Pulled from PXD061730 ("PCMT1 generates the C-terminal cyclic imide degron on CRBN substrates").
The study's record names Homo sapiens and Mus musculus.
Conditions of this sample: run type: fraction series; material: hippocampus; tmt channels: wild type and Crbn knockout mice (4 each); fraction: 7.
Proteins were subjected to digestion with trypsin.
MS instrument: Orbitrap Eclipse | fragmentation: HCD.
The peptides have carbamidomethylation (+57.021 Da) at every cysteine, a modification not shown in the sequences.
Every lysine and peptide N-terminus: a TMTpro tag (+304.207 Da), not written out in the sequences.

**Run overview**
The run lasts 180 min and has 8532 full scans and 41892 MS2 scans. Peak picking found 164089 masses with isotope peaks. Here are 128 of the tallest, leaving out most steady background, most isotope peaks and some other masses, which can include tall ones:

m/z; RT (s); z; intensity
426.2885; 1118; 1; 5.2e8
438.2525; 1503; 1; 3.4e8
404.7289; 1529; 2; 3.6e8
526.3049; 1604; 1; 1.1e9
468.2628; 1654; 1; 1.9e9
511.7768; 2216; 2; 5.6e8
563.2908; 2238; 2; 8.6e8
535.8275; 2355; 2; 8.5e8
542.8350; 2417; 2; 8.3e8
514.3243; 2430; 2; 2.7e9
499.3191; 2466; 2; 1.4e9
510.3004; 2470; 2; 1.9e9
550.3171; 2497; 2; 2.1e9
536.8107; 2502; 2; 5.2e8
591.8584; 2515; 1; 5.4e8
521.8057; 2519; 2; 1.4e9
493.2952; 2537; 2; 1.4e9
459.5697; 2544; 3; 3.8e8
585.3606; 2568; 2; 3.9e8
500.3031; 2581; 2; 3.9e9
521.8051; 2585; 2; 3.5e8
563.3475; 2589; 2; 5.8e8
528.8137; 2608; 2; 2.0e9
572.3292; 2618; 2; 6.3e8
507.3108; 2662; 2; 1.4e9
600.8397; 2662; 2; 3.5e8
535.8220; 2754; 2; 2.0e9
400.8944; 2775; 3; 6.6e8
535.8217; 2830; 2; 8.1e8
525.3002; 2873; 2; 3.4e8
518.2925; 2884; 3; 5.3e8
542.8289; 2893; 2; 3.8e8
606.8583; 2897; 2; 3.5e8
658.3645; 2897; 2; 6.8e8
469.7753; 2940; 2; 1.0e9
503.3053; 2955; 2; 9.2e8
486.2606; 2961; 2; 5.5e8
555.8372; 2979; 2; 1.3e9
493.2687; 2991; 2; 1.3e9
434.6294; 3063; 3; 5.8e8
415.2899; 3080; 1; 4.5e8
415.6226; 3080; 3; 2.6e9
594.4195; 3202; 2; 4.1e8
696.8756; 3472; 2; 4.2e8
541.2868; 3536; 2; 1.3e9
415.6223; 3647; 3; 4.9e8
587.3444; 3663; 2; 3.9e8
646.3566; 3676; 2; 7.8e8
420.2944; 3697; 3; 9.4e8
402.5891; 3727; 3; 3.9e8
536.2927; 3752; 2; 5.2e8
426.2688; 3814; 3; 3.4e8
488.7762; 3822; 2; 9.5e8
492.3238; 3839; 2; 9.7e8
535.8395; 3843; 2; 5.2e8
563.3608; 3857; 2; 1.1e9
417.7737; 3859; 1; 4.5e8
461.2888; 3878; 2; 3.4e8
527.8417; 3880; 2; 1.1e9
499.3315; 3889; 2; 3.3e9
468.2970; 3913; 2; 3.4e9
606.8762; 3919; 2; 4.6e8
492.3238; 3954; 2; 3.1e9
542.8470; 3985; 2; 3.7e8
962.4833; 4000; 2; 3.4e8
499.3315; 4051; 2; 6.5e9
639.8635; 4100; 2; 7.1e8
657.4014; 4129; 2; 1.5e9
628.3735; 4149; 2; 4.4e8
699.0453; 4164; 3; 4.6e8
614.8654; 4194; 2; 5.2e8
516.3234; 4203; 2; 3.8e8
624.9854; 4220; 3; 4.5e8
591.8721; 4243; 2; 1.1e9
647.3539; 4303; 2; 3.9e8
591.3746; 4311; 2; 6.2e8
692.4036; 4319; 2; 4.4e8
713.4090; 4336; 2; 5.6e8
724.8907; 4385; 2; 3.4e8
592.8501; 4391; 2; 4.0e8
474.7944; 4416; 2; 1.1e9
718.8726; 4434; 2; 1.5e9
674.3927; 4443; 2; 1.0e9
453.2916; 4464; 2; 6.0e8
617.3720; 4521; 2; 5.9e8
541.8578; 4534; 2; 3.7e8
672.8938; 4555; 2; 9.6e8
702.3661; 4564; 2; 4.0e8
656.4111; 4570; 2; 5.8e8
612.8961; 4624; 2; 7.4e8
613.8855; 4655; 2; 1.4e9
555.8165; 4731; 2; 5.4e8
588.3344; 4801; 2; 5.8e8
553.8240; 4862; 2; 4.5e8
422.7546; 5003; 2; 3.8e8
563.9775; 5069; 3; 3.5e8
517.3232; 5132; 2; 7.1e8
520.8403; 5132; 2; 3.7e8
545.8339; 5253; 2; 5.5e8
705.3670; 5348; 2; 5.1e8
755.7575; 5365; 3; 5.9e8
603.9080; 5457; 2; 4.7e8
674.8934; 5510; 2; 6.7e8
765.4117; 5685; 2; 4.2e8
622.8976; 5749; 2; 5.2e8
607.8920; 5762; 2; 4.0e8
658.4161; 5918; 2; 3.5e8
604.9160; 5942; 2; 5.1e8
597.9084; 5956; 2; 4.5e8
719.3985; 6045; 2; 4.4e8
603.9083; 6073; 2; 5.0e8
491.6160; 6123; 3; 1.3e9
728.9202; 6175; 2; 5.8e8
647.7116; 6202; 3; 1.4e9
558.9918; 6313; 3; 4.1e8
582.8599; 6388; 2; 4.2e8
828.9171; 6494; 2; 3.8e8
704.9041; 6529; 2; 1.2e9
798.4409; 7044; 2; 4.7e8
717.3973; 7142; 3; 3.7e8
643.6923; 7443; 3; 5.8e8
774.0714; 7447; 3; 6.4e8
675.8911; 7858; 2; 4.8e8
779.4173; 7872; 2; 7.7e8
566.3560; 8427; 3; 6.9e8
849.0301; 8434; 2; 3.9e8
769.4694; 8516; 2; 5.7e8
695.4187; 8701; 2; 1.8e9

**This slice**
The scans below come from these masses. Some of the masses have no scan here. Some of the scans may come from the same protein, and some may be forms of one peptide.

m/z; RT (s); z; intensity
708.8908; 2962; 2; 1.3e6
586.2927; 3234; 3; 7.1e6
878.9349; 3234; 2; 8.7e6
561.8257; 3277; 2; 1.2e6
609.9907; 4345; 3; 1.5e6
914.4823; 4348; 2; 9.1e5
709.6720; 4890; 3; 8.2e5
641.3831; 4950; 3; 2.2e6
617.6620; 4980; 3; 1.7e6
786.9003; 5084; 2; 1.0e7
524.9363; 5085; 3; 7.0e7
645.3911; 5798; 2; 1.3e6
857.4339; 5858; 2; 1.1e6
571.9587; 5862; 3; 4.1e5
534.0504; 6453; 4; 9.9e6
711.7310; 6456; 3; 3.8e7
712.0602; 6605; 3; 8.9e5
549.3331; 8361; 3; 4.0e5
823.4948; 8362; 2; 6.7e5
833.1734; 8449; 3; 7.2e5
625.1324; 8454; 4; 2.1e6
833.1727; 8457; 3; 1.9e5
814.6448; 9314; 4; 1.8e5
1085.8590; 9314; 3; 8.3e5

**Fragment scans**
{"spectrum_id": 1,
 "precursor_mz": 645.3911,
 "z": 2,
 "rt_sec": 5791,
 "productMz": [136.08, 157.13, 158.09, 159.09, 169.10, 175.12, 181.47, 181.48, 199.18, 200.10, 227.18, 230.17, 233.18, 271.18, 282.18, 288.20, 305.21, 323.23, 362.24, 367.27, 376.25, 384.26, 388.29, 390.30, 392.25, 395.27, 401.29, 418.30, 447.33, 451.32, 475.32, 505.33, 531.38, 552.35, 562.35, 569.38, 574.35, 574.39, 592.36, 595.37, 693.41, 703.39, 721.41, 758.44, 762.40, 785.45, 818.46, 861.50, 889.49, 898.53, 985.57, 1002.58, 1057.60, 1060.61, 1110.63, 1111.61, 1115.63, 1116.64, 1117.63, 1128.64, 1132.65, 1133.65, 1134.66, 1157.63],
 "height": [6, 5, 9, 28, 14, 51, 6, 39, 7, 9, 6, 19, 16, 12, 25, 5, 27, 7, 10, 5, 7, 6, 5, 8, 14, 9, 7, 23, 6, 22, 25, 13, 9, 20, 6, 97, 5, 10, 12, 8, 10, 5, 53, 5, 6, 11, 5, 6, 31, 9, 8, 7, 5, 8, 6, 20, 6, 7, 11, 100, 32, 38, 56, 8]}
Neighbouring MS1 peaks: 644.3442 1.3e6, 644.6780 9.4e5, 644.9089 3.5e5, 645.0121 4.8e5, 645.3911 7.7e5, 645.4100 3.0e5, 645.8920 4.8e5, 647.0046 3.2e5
Shortlist:
* SISEPALLR, almost certain, 99%
From: FHF complex subunit HOOK-interacting protein 1B (Fhip1b, Q3U2I3)
Peak assignments: 569.38 y5+; 721.41 b4+; 175.12 y1+; 889.49 b6+; 305.21 intact tag; 282.18 int(PAL); 552.35 y5-NH3+; 392.25 b1+; 505.33 b2+; 271.18 y2-NH3+; 592.36 b3+; 785.45 y7+; 693.41 a4+; 898.53 y8+; 395.27 int(PALL); 158.09 y1-NH3+; 401.29 y3+; 1002.58 b7+; 384.26 y3-NH3+; 861.50 a6+; 703.39 b4-H2O+; 574.35 b3-H2O+; 288.20 y2+; 818.46 b5+

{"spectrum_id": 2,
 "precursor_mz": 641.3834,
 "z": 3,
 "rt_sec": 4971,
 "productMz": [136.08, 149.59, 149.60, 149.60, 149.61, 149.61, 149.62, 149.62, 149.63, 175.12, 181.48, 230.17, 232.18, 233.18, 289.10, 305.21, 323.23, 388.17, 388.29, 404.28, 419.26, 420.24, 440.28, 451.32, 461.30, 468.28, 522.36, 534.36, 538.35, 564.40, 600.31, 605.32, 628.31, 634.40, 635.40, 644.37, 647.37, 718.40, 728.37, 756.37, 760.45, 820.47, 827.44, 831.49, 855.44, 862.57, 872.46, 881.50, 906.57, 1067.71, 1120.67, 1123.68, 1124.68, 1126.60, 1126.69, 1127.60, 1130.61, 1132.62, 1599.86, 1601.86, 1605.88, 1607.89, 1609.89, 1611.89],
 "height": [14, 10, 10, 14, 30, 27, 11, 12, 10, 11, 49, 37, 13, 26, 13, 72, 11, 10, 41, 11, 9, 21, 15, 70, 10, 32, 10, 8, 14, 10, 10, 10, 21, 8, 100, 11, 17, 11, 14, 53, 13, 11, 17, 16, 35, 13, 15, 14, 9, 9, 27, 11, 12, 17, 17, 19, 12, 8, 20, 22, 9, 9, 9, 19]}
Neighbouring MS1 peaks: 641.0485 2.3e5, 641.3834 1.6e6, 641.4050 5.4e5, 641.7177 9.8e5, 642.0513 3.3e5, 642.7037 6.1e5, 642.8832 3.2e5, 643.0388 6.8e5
Shortlist:
* YCQVKPSK, almost certain, 99%
From: Thiosulfate sulfurtransferase/rhodanese-like domain-containing protein 3 (Tstd3, Q9D0B5)
Peak assignments: 635.40 y3+; 305.21 intact tag; 451.32 y1+; 756.37 b3+; 855.44 b4+; 468.28 b1+; 628.31 b2+; 827.44 a4+; 440.28 a1+; 136.08 immonium Y; 728.37 a3+; 538.35 y2+; 644.37 b5++; 820.47 int(CQVK); 600.31 a2+; 388.17 int(CQV); 1067.71 y4+; 534.36 y4++

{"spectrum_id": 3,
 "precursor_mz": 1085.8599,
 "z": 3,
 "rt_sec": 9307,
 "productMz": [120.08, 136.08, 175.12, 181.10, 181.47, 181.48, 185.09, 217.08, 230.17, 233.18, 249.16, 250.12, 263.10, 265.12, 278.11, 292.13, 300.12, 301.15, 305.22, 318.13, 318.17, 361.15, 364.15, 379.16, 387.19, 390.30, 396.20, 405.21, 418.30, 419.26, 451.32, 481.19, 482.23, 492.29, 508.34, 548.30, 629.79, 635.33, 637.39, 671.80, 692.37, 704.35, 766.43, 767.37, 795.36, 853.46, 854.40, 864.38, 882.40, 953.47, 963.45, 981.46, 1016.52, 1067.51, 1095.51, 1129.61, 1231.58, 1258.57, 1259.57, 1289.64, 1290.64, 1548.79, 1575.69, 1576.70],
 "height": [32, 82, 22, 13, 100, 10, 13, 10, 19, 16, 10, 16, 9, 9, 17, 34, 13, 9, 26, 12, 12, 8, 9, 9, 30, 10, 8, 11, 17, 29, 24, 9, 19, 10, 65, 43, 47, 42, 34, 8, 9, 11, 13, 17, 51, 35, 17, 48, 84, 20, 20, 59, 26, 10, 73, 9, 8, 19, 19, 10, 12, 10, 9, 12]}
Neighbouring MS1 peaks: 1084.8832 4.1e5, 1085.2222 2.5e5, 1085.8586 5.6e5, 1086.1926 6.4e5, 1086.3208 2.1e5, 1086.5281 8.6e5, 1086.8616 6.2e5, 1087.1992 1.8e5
Shortlist:
* NESCSVNYTTDFIYQLYSEEGK, almost certain, 99%
From: ATP-dependent 6-phosphofructokinase, platelet type (Pfkp, Q9WUA3)
Peak assignments: 882.40 b5+; 136.08 immonium Y; 1095.51 b7+; 508.34 y2+; 981.46 b6+; 795.36 b4+; 864.38 b5-H2O+; 548.30 b2+; 635.33 b3+; 853.46 y5+; 292.13 int(YQ); 637.39 y3+; 120.08 immonium F; 419.26 b1+; 305.22 intact tag; 1016.52 y6+; 451.32 y1+; 963.45 b6-H2O+; 953.47 a6+; 1259.57 b8+ iso1; 1258.57 b8+; 278.11 int(NY); 767.37 a4+; 854.40 a5+; 250.12 int(NY-CO); 766.43 y4+; 300.12 int(TTD-H2O); 318.13 int(TTD); 1576.70 b11+ iso1; 405.21 int(IYQ); 217.08 int(ES); 1067.51 a7+; 1575.69 b11+; 364.15 int(TDF); 1129.61 y7+; 301.15 int(SVN); 263.10 int(DF); 481.19 int(YTTD); 265.12 int(YT); 379.16 int(NYT); 361.15 int(NYT-H2O)

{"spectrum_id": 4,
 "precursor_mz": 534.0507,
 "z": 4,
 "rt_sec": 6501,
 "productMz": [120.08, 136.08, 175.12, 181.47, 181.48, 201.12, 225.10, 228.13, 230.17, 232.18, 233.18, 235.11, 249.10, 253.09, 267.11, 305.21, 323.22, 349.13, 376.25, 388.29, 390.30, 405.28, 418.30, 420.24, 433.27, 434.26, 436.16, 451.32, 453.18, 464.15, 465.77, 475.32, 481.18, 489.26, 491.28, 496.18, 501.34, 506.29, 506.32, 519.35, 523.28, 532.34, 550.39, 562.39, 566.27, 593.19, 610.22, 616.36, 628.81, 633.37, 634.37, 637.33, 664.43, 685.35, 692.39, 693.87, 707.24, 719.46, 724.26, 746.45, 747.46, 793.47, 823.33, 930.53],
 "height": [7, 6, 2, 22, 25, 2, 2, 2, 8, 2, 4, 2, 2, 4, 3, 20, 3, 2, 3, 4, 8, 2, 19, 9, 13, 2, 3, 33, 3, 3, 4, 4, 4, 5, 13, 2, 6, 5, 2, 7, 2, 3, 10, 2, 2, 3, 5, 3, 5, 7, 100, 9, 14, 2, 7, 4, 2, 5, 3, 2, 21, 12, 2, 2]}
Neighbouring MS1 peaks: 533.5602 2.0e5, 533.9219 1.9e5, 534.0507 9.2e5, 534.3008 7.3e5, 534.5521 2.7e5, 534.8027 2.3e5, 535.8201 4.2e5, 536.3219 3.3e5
Shortlist:
* LTDIINNDHENVK, almost certain, 99%
From: Glycerol-3-phosphate dehydrogenase 1-like protein (Gpd1l, Q3ULJ0)
Peak assignments: 634.37 b3+; 451.32 y1+; 747.46 b4+; 305.21 intact tag; 418.30 b1+; 664.43 y3+; 793.47 y4+; 550.39 y2+; 637.33 y8++; 390.30 a1+; 519.35 b2+; 501.34 b2-H2O+; 719.46 a4+; 628.81 y8-NH3++; 465.77 y5++; 693.87 y9++; 481.18 int(NNDH); 253.09 int(DH); 267.11 int(HE); 616.36 b3-H2O+; 228.13 int(IN); 930.53 y5+; 249.10 int(HE-H2O); 225.10 int(DH-CO); 685.35 y9-NH3++; 523.28 y6++; 496.18 int(NDHE)

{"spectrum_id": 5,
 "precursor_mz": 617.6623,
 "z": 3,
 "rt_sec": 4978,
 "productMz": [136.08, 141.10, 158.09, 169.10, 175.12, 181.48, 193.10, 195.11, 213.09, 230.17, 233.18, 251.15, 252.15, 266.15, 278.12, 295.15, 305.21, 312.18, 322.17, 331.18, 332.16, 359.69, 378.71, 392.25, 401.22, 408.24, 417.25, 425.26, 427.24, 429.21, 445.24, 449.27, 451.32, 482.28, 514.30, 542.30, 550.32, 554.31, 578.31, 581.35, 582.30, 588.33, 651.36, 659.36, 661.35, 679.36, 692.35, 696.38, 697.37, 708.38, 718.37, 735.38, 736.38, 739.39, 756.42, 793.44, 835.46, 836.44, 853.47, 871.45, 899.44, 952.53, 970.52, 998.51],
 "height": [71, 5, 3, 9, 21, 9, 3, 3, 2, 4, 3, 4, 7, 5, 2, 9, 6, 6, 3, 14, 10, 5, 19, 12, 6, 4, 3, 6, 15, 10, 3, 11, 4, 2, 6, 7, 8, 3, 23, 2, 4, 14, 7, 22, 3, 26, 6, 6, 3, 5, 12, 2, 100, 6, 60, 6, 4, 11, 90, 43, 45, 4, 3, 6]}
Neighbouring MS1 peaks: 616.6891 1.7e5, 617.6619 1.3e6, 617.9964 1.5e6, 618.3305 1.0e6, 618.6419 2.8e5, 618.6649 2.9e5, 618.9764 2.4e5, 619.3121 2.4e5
Shortlist:
* SGETGYVPPAYLHR, almost certain, 99%
From: NCK-interacting protein with SH3 domain (Nckipsd, Q9ESJ4)
Peak assignments: 736.38 b5+; 853.47 y7+; 136.08 immonium Y; 756.42 y6+; 899.44 b6+; 871.45 a6+; 679.36 b4+; 578.31 b3+; 659.36 y5+; 175.12 y1+; 378.71 y6++; 427.24 y7++; 588.33 y4+; 392.25 b1+; 718.37 b5-H2O+; 836.44 y7-NH3+; 449.27 b2+; 332.16 int(PAY); 429.21 int(PPAY); 169.10 int(PA); 295.15 y2-NH3+; 550.32 a3+; 542.30 int(PPAYL); 651.36 a4+; 739.39 y6-NH3+; 312.18 y2+; 425.26 y3+; 998.51 b7+; 305.21 intact tag; 141.10 int(PA-CO); 266.15 int(PPA); 708.38 a5+; 582.30 int(PAYLH); 251.15 int(LH); 952.53 y8+; 408.24 y3-NH3+; 445.24 int(PAYL); 158.09 y1-NH3+; 970.52 a7+; 661.35 b4-H2O+; 195.11 int(PP)

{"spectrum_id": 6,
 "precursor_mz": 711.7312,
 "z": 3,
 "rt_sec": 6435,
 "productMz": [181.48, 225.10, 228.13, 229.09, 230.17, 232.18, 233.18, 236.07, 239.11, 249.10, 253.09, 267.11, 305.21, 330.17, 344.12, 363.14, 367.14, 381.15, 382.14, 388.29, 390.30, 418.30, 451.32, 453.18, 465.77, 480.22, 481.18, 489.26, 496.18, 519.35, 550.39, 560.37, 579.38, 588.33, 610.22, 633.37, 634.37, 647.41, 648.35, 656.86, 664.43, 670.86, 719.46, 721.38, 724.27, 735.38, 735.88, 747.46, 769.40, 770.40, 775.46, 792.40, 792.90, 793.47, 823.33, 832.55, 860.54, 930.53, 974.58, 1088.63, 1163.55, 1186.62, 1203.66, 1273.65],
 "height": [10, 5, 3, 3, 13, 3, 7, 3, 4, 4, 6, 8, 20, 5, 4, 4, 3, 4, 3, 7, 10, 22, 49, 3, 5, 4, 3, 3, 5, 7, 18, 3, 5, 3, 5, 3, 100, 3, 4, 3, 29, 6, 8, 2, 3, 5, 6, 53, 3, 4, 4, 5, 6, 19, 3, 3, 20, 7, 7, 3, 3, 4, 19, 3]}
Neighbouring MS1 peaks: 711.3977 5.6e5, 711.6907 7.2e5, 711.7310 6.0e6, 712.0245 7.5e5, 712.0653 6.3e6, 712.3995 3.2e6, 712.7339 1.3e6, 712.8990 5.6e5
The same neutral mass as scan 4, in a different charge state. Recurring here: scan 4's b3+, b4+, y1+, y2+, y3+, y4+, y5+ and y5++.
Shortlist:
* LTDIINNDHENVK, almost certain, 99%
From: Glycerol-3-phosphate dehydrogenase 1-like protein (Gpd1l, Q3ULJ0)
Peak assignments: 634.37 b3+; 747.46 b4+; 451.32 y1+; 664.43 y3+; 418.30 b1+; 305.21 intact tag; 860.54 b5+; 1203.66 b8+; 793.47 y4+; 550.39 y2+; 390.30 a1+; 719.46 a4+; 267.11 int(HE); 519.35 b2+; 930.53 y5+; 974.58 b6+; 253.09 int(DH); 792.90 b11++ iso1; 735.88 b10++ iso1; 670.86 b9++; 330.17 int(TDI); 792.40 b11++; 465.77 y5++; 735.38 b10++; 225.10 int(DH-CO); 496.18 int(NDHE); 1186.62 b8-NH3+; 344.12 int(NND); 363.14 int(HEN-H2O); 239.11 int(HE-CO); 775.46 y4-H2O+; 249.10 int(HE-H2O); 381.15 int(HEN); 480.22 int(HENV); 367.14 int(NDH); 1088.63 b7+; 481.18 int(NNDH); 229.09 int(NN); 1273.65 y8+; 382.14 int(DHE); 228.13 int(IN); 647.41 y3-NH3+; 832.55 a5+

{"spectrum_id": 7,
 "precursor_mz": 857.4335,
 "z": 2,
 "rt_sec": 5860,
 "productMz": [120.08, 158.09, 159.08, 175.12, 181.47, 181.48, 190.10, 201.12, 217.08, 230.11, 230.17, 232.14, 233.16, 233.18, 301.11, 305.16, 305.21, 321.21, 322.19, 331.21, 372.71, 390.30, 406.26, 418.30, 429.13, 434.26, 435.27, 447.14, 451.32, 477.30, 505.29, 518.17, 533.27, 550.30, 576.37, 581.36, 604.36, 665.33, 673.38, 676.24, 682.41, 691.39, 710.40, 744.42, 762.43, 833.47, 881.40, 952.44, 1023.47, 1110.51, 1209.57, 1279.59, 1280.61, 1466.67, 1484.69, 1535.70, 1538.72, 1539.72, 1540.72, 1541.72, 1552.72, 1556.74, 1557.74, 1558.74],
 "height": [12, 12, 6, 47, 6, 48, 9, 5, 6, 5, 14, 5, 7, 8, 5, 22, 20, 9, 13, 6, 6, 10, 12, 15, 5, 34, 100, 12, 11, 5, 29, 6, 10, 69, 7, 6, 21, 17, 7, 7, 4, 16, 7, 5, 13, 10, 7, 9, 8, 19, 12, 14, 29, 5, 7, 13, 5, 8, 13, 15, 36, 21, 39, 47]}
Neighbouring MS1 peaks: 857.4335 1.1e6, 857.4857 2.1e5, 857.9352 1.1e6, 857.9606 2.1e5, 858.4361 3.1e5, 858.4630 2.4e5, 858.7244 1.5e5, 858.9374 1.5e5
Shortlist:
* EAVSAASEDDIFR, almost certain, 99%
From: Voltage-dependent L-type calcium channel subunit alpha-1C (Cacna1c, Q01815)
Peak assignments: 435.27 y3+; 550.30 y4+; 175.12 y1+; 434.26 b1+; 505.29 b2+; 1280.61 y12+; 305.16 y2-NH3+; 604.36 b3+; 305.21 intact tag; 1110.51 y10+; 665.33 y5+; 691.39 b4+; 1279.59 b10+; 762.43 b5+; 322.19 y2+; 447.14 int(SEDD); 1209.57 y11+; 120.08 immonium F; 158.09 y1-NH3+; 406.26 a1+; 533.27 y4-NH3+; 833.47 b6+; 952.44 y8+; 1023.47 y9+; 576.37 a3+; 673.38 b4-H2O+; 881.40 y7+; 217.08 int(SE); 159.08 int(SA); 230.11 int(SAA); 477.30 a2+; 744.42 b5-H2O+

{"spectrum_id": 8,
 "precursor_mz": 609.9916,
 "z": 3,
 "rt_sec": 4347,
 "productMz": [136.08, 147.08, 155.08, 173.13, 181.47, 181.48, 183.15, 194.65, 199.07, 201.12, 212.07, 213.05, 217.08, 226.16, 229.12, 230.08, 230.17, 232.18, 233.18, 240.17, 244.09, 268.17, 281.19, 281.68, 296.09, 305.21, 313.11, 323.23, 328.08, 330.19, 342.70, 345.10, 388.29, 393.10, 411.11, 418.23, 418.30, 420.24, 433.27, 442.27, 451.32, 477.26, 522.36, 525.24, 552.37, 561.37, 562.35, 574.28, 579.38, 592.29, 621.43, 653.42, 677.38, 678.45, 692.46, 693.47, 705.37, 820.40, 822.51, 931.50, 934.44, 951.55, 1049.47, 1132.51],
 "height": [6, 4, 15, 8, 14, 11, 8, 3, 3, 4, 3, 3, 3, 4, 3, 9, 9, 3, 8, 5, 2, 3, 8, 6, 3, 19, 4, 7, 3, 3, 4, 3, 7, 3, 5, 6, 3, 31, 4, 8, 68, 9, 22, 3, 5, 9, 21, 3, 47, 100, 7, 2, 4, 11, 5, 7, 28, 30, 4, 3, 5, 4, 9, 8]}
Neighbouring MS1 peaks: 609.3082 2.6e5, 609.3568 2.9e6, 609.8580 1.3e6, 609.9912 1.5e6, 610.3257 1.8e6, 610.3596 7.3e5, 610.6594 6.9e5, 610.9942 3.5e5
Shortlist:
* N[Deamidated]GDIDNDTVQK, almost certain, 99%
From: ATP-dependent 6-phosphofructokinase, platelet type (Pfkp, Q9WUA3)
Peak assignments: 592.29 b3+; 451.32 y1+; 579.38 y2+; 420.24 b1+; 820.40 b5+; 705.37 b4+; 562.35 y2-NH3+; 305.21 intact tag; 678.45 y3+; 1049.47 b7+; 561.37 y2-H2O+; 477.26 b2+; 230.08 int(DN); 1132.51 b8-H2O+; 173.13 int(TV-CO); 281.68 y2-NH3++; 934.44 b6+; 677.38 a4+; 201.12 int(TV); 226.16 y1++; 229.12 int(DI); 574.28 b3-H2O+; 345.10 int(DND); 199.07 int(DT-H2O); 217.08 int(DT)

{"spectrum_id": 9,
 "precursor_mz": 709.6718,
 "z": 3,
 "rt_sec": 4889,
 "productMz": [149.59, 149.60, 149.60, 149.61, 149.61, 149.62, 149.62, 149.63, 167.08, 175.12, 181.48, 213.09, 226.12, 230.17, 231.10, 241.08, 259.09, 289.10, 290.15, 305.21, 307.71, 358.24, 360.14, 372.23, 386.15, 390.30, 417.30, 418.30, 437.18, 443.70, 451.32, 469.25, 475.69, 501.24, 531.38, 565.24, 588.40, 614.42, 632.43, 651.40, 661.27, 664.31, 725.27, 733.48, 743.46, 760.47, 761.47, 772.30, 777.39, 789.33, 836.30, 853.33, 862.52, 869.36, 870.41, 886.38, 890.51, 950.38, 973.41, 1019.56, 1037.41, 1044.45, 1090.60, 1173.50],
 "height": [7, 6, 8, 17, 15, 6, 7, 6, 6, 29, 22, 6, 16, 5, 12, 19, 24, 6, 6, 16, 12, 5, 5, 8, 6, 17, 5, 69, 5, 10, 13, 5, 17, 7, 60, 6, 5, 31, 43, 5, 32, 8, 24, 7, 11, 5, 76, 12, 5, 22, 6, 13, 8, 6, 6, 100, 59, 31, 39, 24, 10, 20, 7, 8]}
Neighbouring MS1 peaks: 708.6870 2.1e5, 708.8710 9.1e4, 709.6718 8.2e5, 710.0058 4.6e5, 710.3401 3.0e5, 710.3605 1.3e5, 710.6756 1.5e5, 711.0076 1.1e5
Shortlist:
* ILTEEEASPQCQM[Oxidation]DR, almost certain, 99%
From: NCK-interacting protein with SH3 domain (Nckipsd, Q9ESJ4)
Peak assignments: 886.38 y7-CH4SO+; 761.47 b4+; 418.30 b1+; 531.38 b2+; 890.51 b5+; 632.43 b3+; 973.41 y8-CH4SO+; 661.27 y5-CH4SO+; 614.42 b3-H2O+; 950.38 y7+; 175.12 y1+; 1019.56 b6+; 259.09 int(EE); 725.27 y5+; 789.33 y6-CH4SO+; 1044.45 y9-CH4SO+; 241.08 int(EE-H2O); 475.69 y7++; 390.30 a1+; 226.12 int(PQ); 305.21 intact tag; 853.33 y6+; 231.10 int(TE); 743.46 b4-H2O+; 443.70 y7-CH4SO++; 1037.41 y8+; 1173.50 y10-CH4SO+; 862.52 a5+; 501.24 y4-CH4SO+; 733.48 a4+; 1090.60 b7+; 213.09 int(TE-H2O); 386.15 int(PQC); 290.15 y2+; 565.24 y4+; 836.30 y6-NH3+; 289.10 int(QC); 437.18 y3+; 360.14 int(TEE)

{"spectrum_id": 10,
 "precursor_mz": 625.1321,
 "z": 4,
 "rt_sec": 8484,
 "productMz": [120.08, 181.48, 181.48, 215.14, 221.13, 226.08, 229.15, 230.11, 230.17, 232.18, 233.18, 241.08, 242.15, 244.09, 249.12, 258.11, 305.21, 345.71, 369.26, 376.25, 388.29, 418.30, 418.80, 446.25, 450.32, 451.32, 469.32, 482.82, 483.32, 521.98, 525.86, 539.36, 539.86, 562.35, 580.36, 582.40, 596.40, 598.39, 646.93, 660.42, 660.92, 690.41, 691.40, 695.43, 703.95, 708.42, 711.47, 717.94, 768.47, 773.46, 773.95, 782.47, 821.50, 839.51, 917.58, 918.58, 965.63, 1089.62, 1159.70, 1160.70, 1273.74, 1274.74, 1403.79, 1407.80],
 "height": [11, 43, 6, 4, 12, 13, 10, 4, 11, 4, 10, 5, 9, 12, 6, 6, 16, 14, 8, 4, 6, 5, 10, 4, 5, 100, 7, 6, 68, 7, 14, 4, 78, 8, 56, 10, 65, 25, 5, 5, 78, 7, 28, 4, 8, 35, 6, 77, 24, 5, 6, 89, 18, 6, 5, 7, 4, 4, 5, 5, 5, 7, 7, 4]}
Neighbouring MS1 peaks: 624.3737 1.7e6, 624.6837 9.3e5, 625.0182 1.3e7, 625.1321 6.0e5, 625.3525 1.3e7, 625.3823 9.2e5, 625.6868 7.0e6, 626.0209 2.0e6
Shortlist:
* KVEILENEIIQEK, almost certain, 99%
From: Girdin (Ccdc88a, Q5SNZ0)
Peak assignments: 451.32 y1+; 782.47 b8++; 539.86 b4++; 660.92 b6++; 717.94 b7++; 483.32 b3++; 596.40 b5++; 580.36 y2+; 708.42 y3+; 691.40 y3-NH3+; 821.50 y4+; 305.21 intact tag; 345.71 y3-H2O++; 226.08 int(EN-H2O); 244.09 int(EN); 418.80 b2++; 242.15 int(IQ); 562.35 y2-H2O+; 369.26 b1++; 690.41 y3-H2O+; 773.95 b8-NH3++; 258.11 int(QE); 773.46 b8-H2O++; 230.11 int(QE-CO); 965.63 b3+

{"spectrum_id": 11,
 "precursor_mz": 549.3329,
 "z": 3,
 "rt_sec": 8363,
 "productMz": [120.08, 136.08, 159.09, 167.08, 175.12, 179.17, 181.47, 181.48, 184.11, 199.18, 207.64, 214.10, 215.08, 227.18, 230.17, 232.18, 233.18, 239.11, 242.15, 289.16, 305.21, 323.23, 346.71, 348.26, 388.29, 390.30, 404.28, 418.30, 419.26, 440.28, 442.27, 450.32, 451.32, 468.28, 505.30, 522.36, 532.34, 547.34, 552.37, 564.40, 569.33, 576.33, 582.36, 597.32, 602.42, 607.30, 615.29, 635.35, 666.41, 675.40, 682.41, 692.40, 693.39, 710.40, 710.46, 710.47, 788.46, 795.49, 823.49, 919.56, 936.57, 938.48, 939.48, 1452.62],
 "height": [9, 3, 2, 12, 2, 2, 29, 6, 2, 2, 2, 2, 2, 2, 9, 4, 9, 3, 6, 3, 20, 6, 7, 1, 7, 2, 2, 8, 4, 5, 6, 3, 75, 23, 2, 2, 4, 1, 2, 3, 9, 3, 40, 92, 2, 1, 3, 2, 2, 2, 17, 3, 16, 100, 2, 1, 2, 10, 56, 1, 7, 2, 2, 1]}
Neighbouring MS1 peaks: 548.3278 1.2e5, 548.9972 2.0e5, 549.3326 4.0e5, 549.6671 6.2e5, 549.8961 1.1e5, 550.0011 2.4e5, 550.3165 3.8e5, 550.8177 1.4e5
Shortlist:
* YELLLQMK, almost certain, 99%
From: Vacuolar protein sorting-associated protein 37A (Vps37a, Q8CHS8)
Peak assignments: 710.40 b3+; 597.32 b2+; 451.32 y1+; 823.49 b4+; 582.36 y2+; 468.28 b1+; 305.21 intact tag; 682.41 a3+; 693.39 y3-NH3+; 795.49 a4+; 569.33 a2+; 936.57 b5+; 242.15 int(LQ); 440.28 a1+; 692.40 y3-H2O+; 136.08 immonium Y; 199.18 int(LL-CO); 227.18 int(LL); 919.56 y5-NH3+

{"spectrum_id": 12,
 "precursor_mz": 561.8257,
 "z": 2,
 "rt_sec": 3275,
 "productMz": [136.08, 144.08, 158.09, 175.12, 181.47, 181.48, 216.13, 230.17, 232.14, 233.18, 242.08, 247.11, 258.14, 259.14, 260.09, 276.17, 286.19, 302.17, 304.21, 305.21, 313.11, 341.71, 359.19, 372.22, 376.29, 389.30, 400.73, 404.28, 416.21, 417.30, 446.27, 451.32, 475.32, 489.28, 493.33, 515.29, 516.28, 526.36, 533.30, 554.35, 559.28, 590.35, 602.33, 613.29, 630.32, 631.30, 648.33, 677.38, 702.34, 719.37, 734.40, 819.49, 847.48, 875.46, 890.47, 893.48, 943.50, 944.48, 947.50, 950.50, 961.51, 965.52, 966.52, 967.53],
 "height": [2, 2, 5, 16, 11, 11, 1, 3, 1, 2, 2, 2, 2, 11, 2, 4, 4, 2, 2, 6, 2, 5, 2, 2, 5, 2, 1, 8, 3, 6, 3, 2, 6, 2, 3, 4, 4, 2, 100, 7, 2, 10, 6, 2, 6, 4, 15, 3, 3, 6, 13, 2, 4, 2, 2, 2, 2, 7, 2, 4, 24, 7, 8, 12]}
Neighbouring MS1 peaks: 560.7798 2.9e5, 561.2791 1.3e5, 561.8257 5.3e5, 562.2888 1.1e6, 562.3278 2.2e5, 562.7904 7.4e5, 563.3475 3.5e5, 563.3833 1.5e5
Shortlist:
* VAN[Deamidated]SGITR, almost certain, 99%
From: T-complex protein 1 subunit delta (Cct4, P80315)
Peak assignments: 533.30 y5+; 175.12 y1+; 648.33 y6+; 734.40 b5+; 259.14 y2-NH3+; 590.35 b3+; 404.28 b1+; 719.37 y7+; 305.21 intact tag; 630.32 y6-H2O+; 475.32 b2+; 158.09 y1-NH3+; 376.29 a1+; 276.17 y2+; 515.29 y5-H2O+; 516.28 y5-NH3+; 847.48 b6+; 631.30 y6-NH3+; 446.27 y4+; 702.34 y7-NH3+; 677.38 b4+; 819.49 a6+; 258.14 int(SGI); 242.08 int(N[Deamidated]SG-H2O); 359.19 int(SGIT); 372.22 y3-NH3+; 260.09 int(N[Deamidated]SG)

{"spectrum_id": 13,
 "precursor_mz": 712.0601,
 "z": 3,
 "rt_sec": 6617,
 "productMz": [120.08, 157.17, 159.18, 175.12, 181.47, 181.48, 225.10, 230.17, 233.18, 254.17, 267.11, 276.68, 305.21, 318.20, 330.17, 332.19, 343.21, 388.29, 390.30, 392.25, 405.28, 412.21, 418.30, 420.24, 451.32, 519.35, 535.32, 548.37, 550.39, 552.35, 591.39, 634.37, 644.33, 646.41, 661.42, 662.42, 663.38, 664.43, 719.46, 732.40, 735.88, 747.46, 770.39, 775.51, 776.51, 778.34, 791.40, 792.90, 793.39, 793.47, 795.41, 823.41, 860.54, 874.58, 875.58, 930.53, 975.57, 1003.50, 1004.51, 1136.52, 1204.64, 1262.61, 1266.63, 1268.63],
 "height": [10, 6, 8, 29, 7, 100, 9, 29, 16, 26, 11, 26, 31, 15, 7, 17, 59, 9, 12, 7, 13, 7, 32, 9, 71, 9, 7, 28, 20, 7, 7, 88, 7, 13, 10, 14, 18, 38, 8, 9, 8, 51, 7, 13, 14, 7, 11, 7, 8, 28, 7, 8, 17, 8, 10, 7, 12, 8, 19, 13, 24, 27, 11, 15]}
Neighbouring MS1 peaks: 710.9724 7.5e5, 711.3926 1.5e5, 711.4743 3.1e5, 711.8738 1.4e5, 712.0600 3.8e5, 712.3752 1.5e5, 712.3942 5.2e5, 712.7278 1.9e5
Compared with scan 4, this peptide measures about 0.98 Da heavier. Recurring here: scan 4's b2+, b3+, b4+, y1+, y2+, y3+, y4+ and y5+.
Shortlist:
* LTDIIN[Deamidated]NDHENVK, highly likely, 90%
* LTDIINN[Deamidated]DHENVK, less likely, 10%
From: Glycerol-3-phosphate dehydrogenase 1-like protein (Gpd1l, Q3ULJ0)
Peak assignments (first sequence): 634.37 b3+; 451.32 y1+; 747.46 b4+; 664.43 y3+; 418.30 b1+; 305.21 intact tag; 793.47 y4+; 1204.64 b8+; 550.39 y2+; 860.54 b5+; 975.57 b6+; 390.30 a1+; 519.35 b2+; 735.88 b10++; 719.46 a4+; 330.17 int(TDI); 792.90 b11++; 930.53 y5+

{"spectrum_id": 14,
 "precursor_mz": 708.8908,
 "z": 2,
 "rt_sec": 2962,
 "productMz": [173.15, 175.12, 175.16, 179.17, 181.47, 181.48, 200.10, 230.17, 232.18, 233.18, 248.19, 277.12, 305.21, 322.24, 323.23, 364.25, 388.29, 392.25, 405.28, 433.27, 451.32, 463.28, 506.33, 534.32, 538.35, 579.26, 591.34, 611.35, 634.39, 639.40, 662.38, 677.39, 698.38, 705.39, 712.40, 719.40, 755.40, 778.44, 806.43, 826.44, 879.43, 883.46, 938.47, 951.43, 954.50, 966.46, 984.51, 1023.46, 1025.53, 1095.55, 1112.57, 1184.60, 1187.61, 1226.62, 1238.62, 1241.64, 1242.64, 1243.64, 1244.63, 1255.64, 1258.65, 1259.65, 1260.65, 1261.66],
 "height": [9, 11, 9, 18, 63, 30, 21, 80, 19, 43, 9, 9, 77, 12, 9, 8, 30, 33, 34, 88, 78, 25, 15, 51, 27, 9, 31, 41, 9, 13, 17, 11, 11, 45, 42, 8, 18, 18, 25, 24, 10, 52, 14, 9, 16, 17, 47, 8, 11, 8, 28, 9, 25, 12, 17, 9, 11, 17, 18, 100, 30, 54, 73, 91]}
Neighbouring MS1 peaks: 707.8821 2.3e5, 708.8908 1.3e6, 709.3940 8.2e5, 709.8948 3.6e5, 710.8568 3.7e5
Shortlist:
* SAAGAGCSK, almost certain, 98%
From: rRNA methyltransferase 3, mitochondrial (Mrm3, Q5ND52)
Peak assignments: 451.32 y1+; 305.21 intact tag; 883.46 y6+; 534.32 b3+; 392.25 b1+; 591.34 b4+; 538.35 y2+; 463.28 b2+; 826.44 y5+; 200.10 int(AAG); 755.40 y4+; 662.38 b5+; 966.46 b8+; 954.50 y7+; 506.33 a3+; 938.47 a8+; 1025.53 y8+; 698.38 y3+; 879.43 b7+; 634.39 a5+; 364.25 a1+; 719.40 b6+

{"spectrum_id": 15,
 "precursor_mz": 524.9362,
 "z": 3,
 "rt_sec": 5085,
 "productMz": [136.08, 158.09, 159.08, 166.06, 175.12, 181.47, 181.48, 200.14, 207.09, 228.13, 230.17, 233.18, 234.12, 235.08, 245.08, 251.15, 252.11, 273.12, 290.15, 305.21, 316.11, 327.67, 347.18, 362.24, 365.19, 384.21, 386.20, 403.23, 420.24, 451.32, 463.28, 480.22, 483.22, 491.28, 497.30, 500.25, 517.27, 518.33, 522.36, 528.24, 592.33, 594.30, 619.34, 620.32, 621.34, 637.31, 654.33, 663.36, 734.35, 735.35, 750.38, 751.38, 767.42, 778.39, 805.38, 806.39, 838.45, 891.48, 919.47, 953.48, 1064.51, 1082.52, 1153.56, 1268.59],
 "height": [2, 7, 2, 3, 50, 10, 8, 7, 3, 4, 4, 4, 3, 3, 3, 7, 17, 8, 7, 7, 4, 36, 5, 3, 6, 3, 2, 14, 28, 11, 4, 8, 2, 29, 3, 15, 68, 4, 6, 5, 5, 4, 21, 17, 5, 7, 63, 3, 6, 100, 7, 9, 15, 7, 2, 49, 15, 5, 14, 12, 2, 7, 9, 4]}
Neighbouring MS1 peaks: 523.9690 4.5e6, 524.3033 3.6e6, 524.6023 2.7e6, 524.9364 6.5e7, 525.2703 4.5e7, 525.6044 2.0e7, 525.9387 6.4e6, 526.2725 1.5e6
Shortlist:
* DAEDALHNLDR, almost certain, 99%
From: Serine/arginine-rich splicing factor 10 (Srsf10, Q9R0U0)
Peak assignments: 735.35 b4+; 517.27 y4+; 654.33 y5+; 175.12 y1+; 806.39 b5+; 327.67 y5++; 491.28 b2+; 420.24 b1+; 620.32 b3+; 252.11 int(HN); 838.45 y7+; 500.25 y4-NH3+; 767.42 y6+; 403.23 y3+; 919.47 b6+; 953.48 y8+; 1153.56 y10+; 273.12 y2-NH3+; 480.22 int(HNLD); 778.39 a5+; 290.15 y2+; 200.14 int(NL-CO); 305.21 intact tag; 637.31 y5-NH3+; 158.09 y1-NH3+; 1082.52 y9+; 251.15 int(LH); 365.19 int(LHN); 891.48 a6+; 592.33 a3+; 228.13 int(NL); 463.28 a2+; 316.11 int(AED); 384.21 y6++; 245.08 int(ED); 386.20 y3-NH3+; 1064.51 y9-H2O+

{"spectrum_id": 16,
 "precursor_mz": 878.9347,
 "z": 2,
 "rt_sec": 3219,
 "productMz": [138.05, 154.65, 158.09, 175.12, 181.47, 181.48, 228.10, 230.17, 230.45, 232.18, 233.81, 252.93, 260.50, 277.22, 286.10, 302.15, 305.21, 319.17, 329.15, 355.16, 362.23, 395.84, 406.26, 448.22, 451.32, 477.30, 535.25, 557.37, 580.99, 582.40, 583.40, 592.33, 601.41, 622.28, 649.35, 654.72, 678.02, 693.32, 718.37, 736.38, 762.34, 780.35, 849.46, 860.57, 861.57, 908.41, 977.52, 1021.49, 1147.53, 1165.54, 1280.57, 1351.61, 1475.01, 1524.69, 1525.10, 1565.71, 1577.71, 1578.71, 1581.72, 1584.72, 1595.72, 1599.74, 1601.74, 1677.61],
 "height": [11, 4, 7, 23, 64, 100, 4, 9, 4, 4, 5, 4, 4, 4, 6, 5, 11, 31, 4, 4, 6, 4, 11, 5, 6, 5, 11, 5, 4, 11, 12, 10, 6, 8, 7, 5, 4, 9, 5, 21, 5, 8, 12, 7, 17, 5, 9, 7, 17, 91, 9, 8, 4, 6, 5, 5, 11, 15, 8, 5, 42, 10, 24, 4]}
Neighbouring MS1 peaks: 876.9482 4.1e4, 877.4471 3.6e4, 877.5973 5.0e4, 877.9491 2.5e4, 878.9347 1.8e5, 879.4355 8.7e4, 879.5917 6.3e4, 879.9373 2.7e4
Shortlist:
* TADGSLQSASSEGSR, almost certain, 99%
From: Fragile X messenger ribonucleoprotein 1 (Fmr1, P35922)
Peak assignments: 1165.54 y12+; 319.17 y3+; 175.12 y1+; 736.38 b5+; 1147.53 y12-H2O+; 849.46 b6+; 406.26 b1+; 535.25 y5+; 305.21 intact tag; 592.33 b3+; 693.32 y7+; 977.52 b7+; 1280.57 y13+; 780.35 y8+; 1351.61 y14+; 622.28 y6+; 158.09 y1-NH3+; 1021.49 y10+; 649.35 b4+; 477.30 b2+; 908.41 y9+; 302.15 y3-NH3+; 762.34 y8-H2O+; 718.37 b5-H2O+; 448.22 y4+

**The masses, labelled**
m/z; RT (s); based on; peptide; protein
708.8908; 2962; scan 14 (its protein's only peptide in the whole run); SAAGAGCSK; Mrm3 (rests on one peptide)
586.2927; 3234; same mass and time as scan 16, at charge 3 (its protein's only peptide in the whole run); TADGSLQSASSEGSR; Fmr1 (rests on one peptide)
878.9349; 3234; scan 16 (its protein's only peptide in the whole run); TADGSLQSASSEGSR; Fmr1 (rests on one peptide)
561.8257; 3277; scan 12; VAN[Deamidated]SGITR; Cct4
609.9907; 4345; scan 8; N[Deamidated]GDIDNDTVQK; Pfkp
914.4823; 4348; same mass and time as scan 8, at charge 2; N[Deamidated]GDIDNDTVQK; Pfkp
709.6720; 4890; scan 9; ILTEEEASPQCQM[Oxidation]DR; Nckipsd
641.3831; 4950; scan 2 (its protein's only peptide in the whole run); YCQVKPSK; Tstd3 (rests on one peptide)
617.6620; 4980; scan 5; SGETGYVPPAYLHR; Nckipsd
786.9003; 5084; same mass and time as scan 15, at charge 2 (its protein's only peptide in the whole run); DAEDALHNLDR; Srsf10 (rests on one peptide)
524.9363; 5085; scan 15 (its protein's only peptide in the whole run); DAEDALHNLDR; Srsf10 (rests on one peptide)
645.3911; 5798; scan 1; SISEPALLR; Fhip1b
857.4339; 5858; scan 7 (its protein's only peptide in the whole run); EAVSAASEDDIFR; Cacna1c (rests on one peptide)
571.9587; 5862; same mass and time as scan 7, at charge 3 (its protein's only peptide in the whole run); EAVSAASEDDIFR; Cacna1c (rests on one peptide)
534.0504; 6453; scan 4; LTDIINNDHENVK; Gpd1l
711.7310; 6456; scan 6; LTDIINNDHENVK; Gpd1l
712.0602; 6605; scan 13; LTDIIN[Deamidated]NDHENVK (site uncertain); Gpd1l
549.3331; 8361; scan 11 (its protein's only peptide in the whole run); YELLLQMK; Vps37a (rests on one peptide)
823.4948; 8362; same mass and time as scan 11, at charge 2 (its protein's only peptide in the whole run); YELLLQMK; Vps37a (rests on one peptide)
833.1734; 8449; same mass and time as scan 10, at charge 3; KVEILENEIIQEK; Ccdc88a
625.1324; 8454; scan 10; KVEILENEIIQEK; Ccdc88a
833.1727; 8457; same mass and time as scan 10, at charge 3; KVEILENEIIQEK; Ccdc88a
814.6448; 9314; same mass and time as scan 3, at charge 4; NESCSVNYTTDFIYQLYSEEGK; Pfkp
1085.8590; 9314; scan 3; NESCSVNYTTDFIYQLYSEEGK; Pfkp

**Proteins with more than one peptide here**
- Scans 3 and 8: 2 peptides of ATP-dependent 6-phosphofructokinase, platelet type (Pfkp, Q9WUA3). These scans cover residues 150-160 and 637-658 of its 784 residues.
- Scans 5 and 9: 2 peptides of NCK-interacting protein with SH3 domain (Nckipsd, Q9ESJ4). These scans cover residues 42-55 and 682-696 of its 714 residues.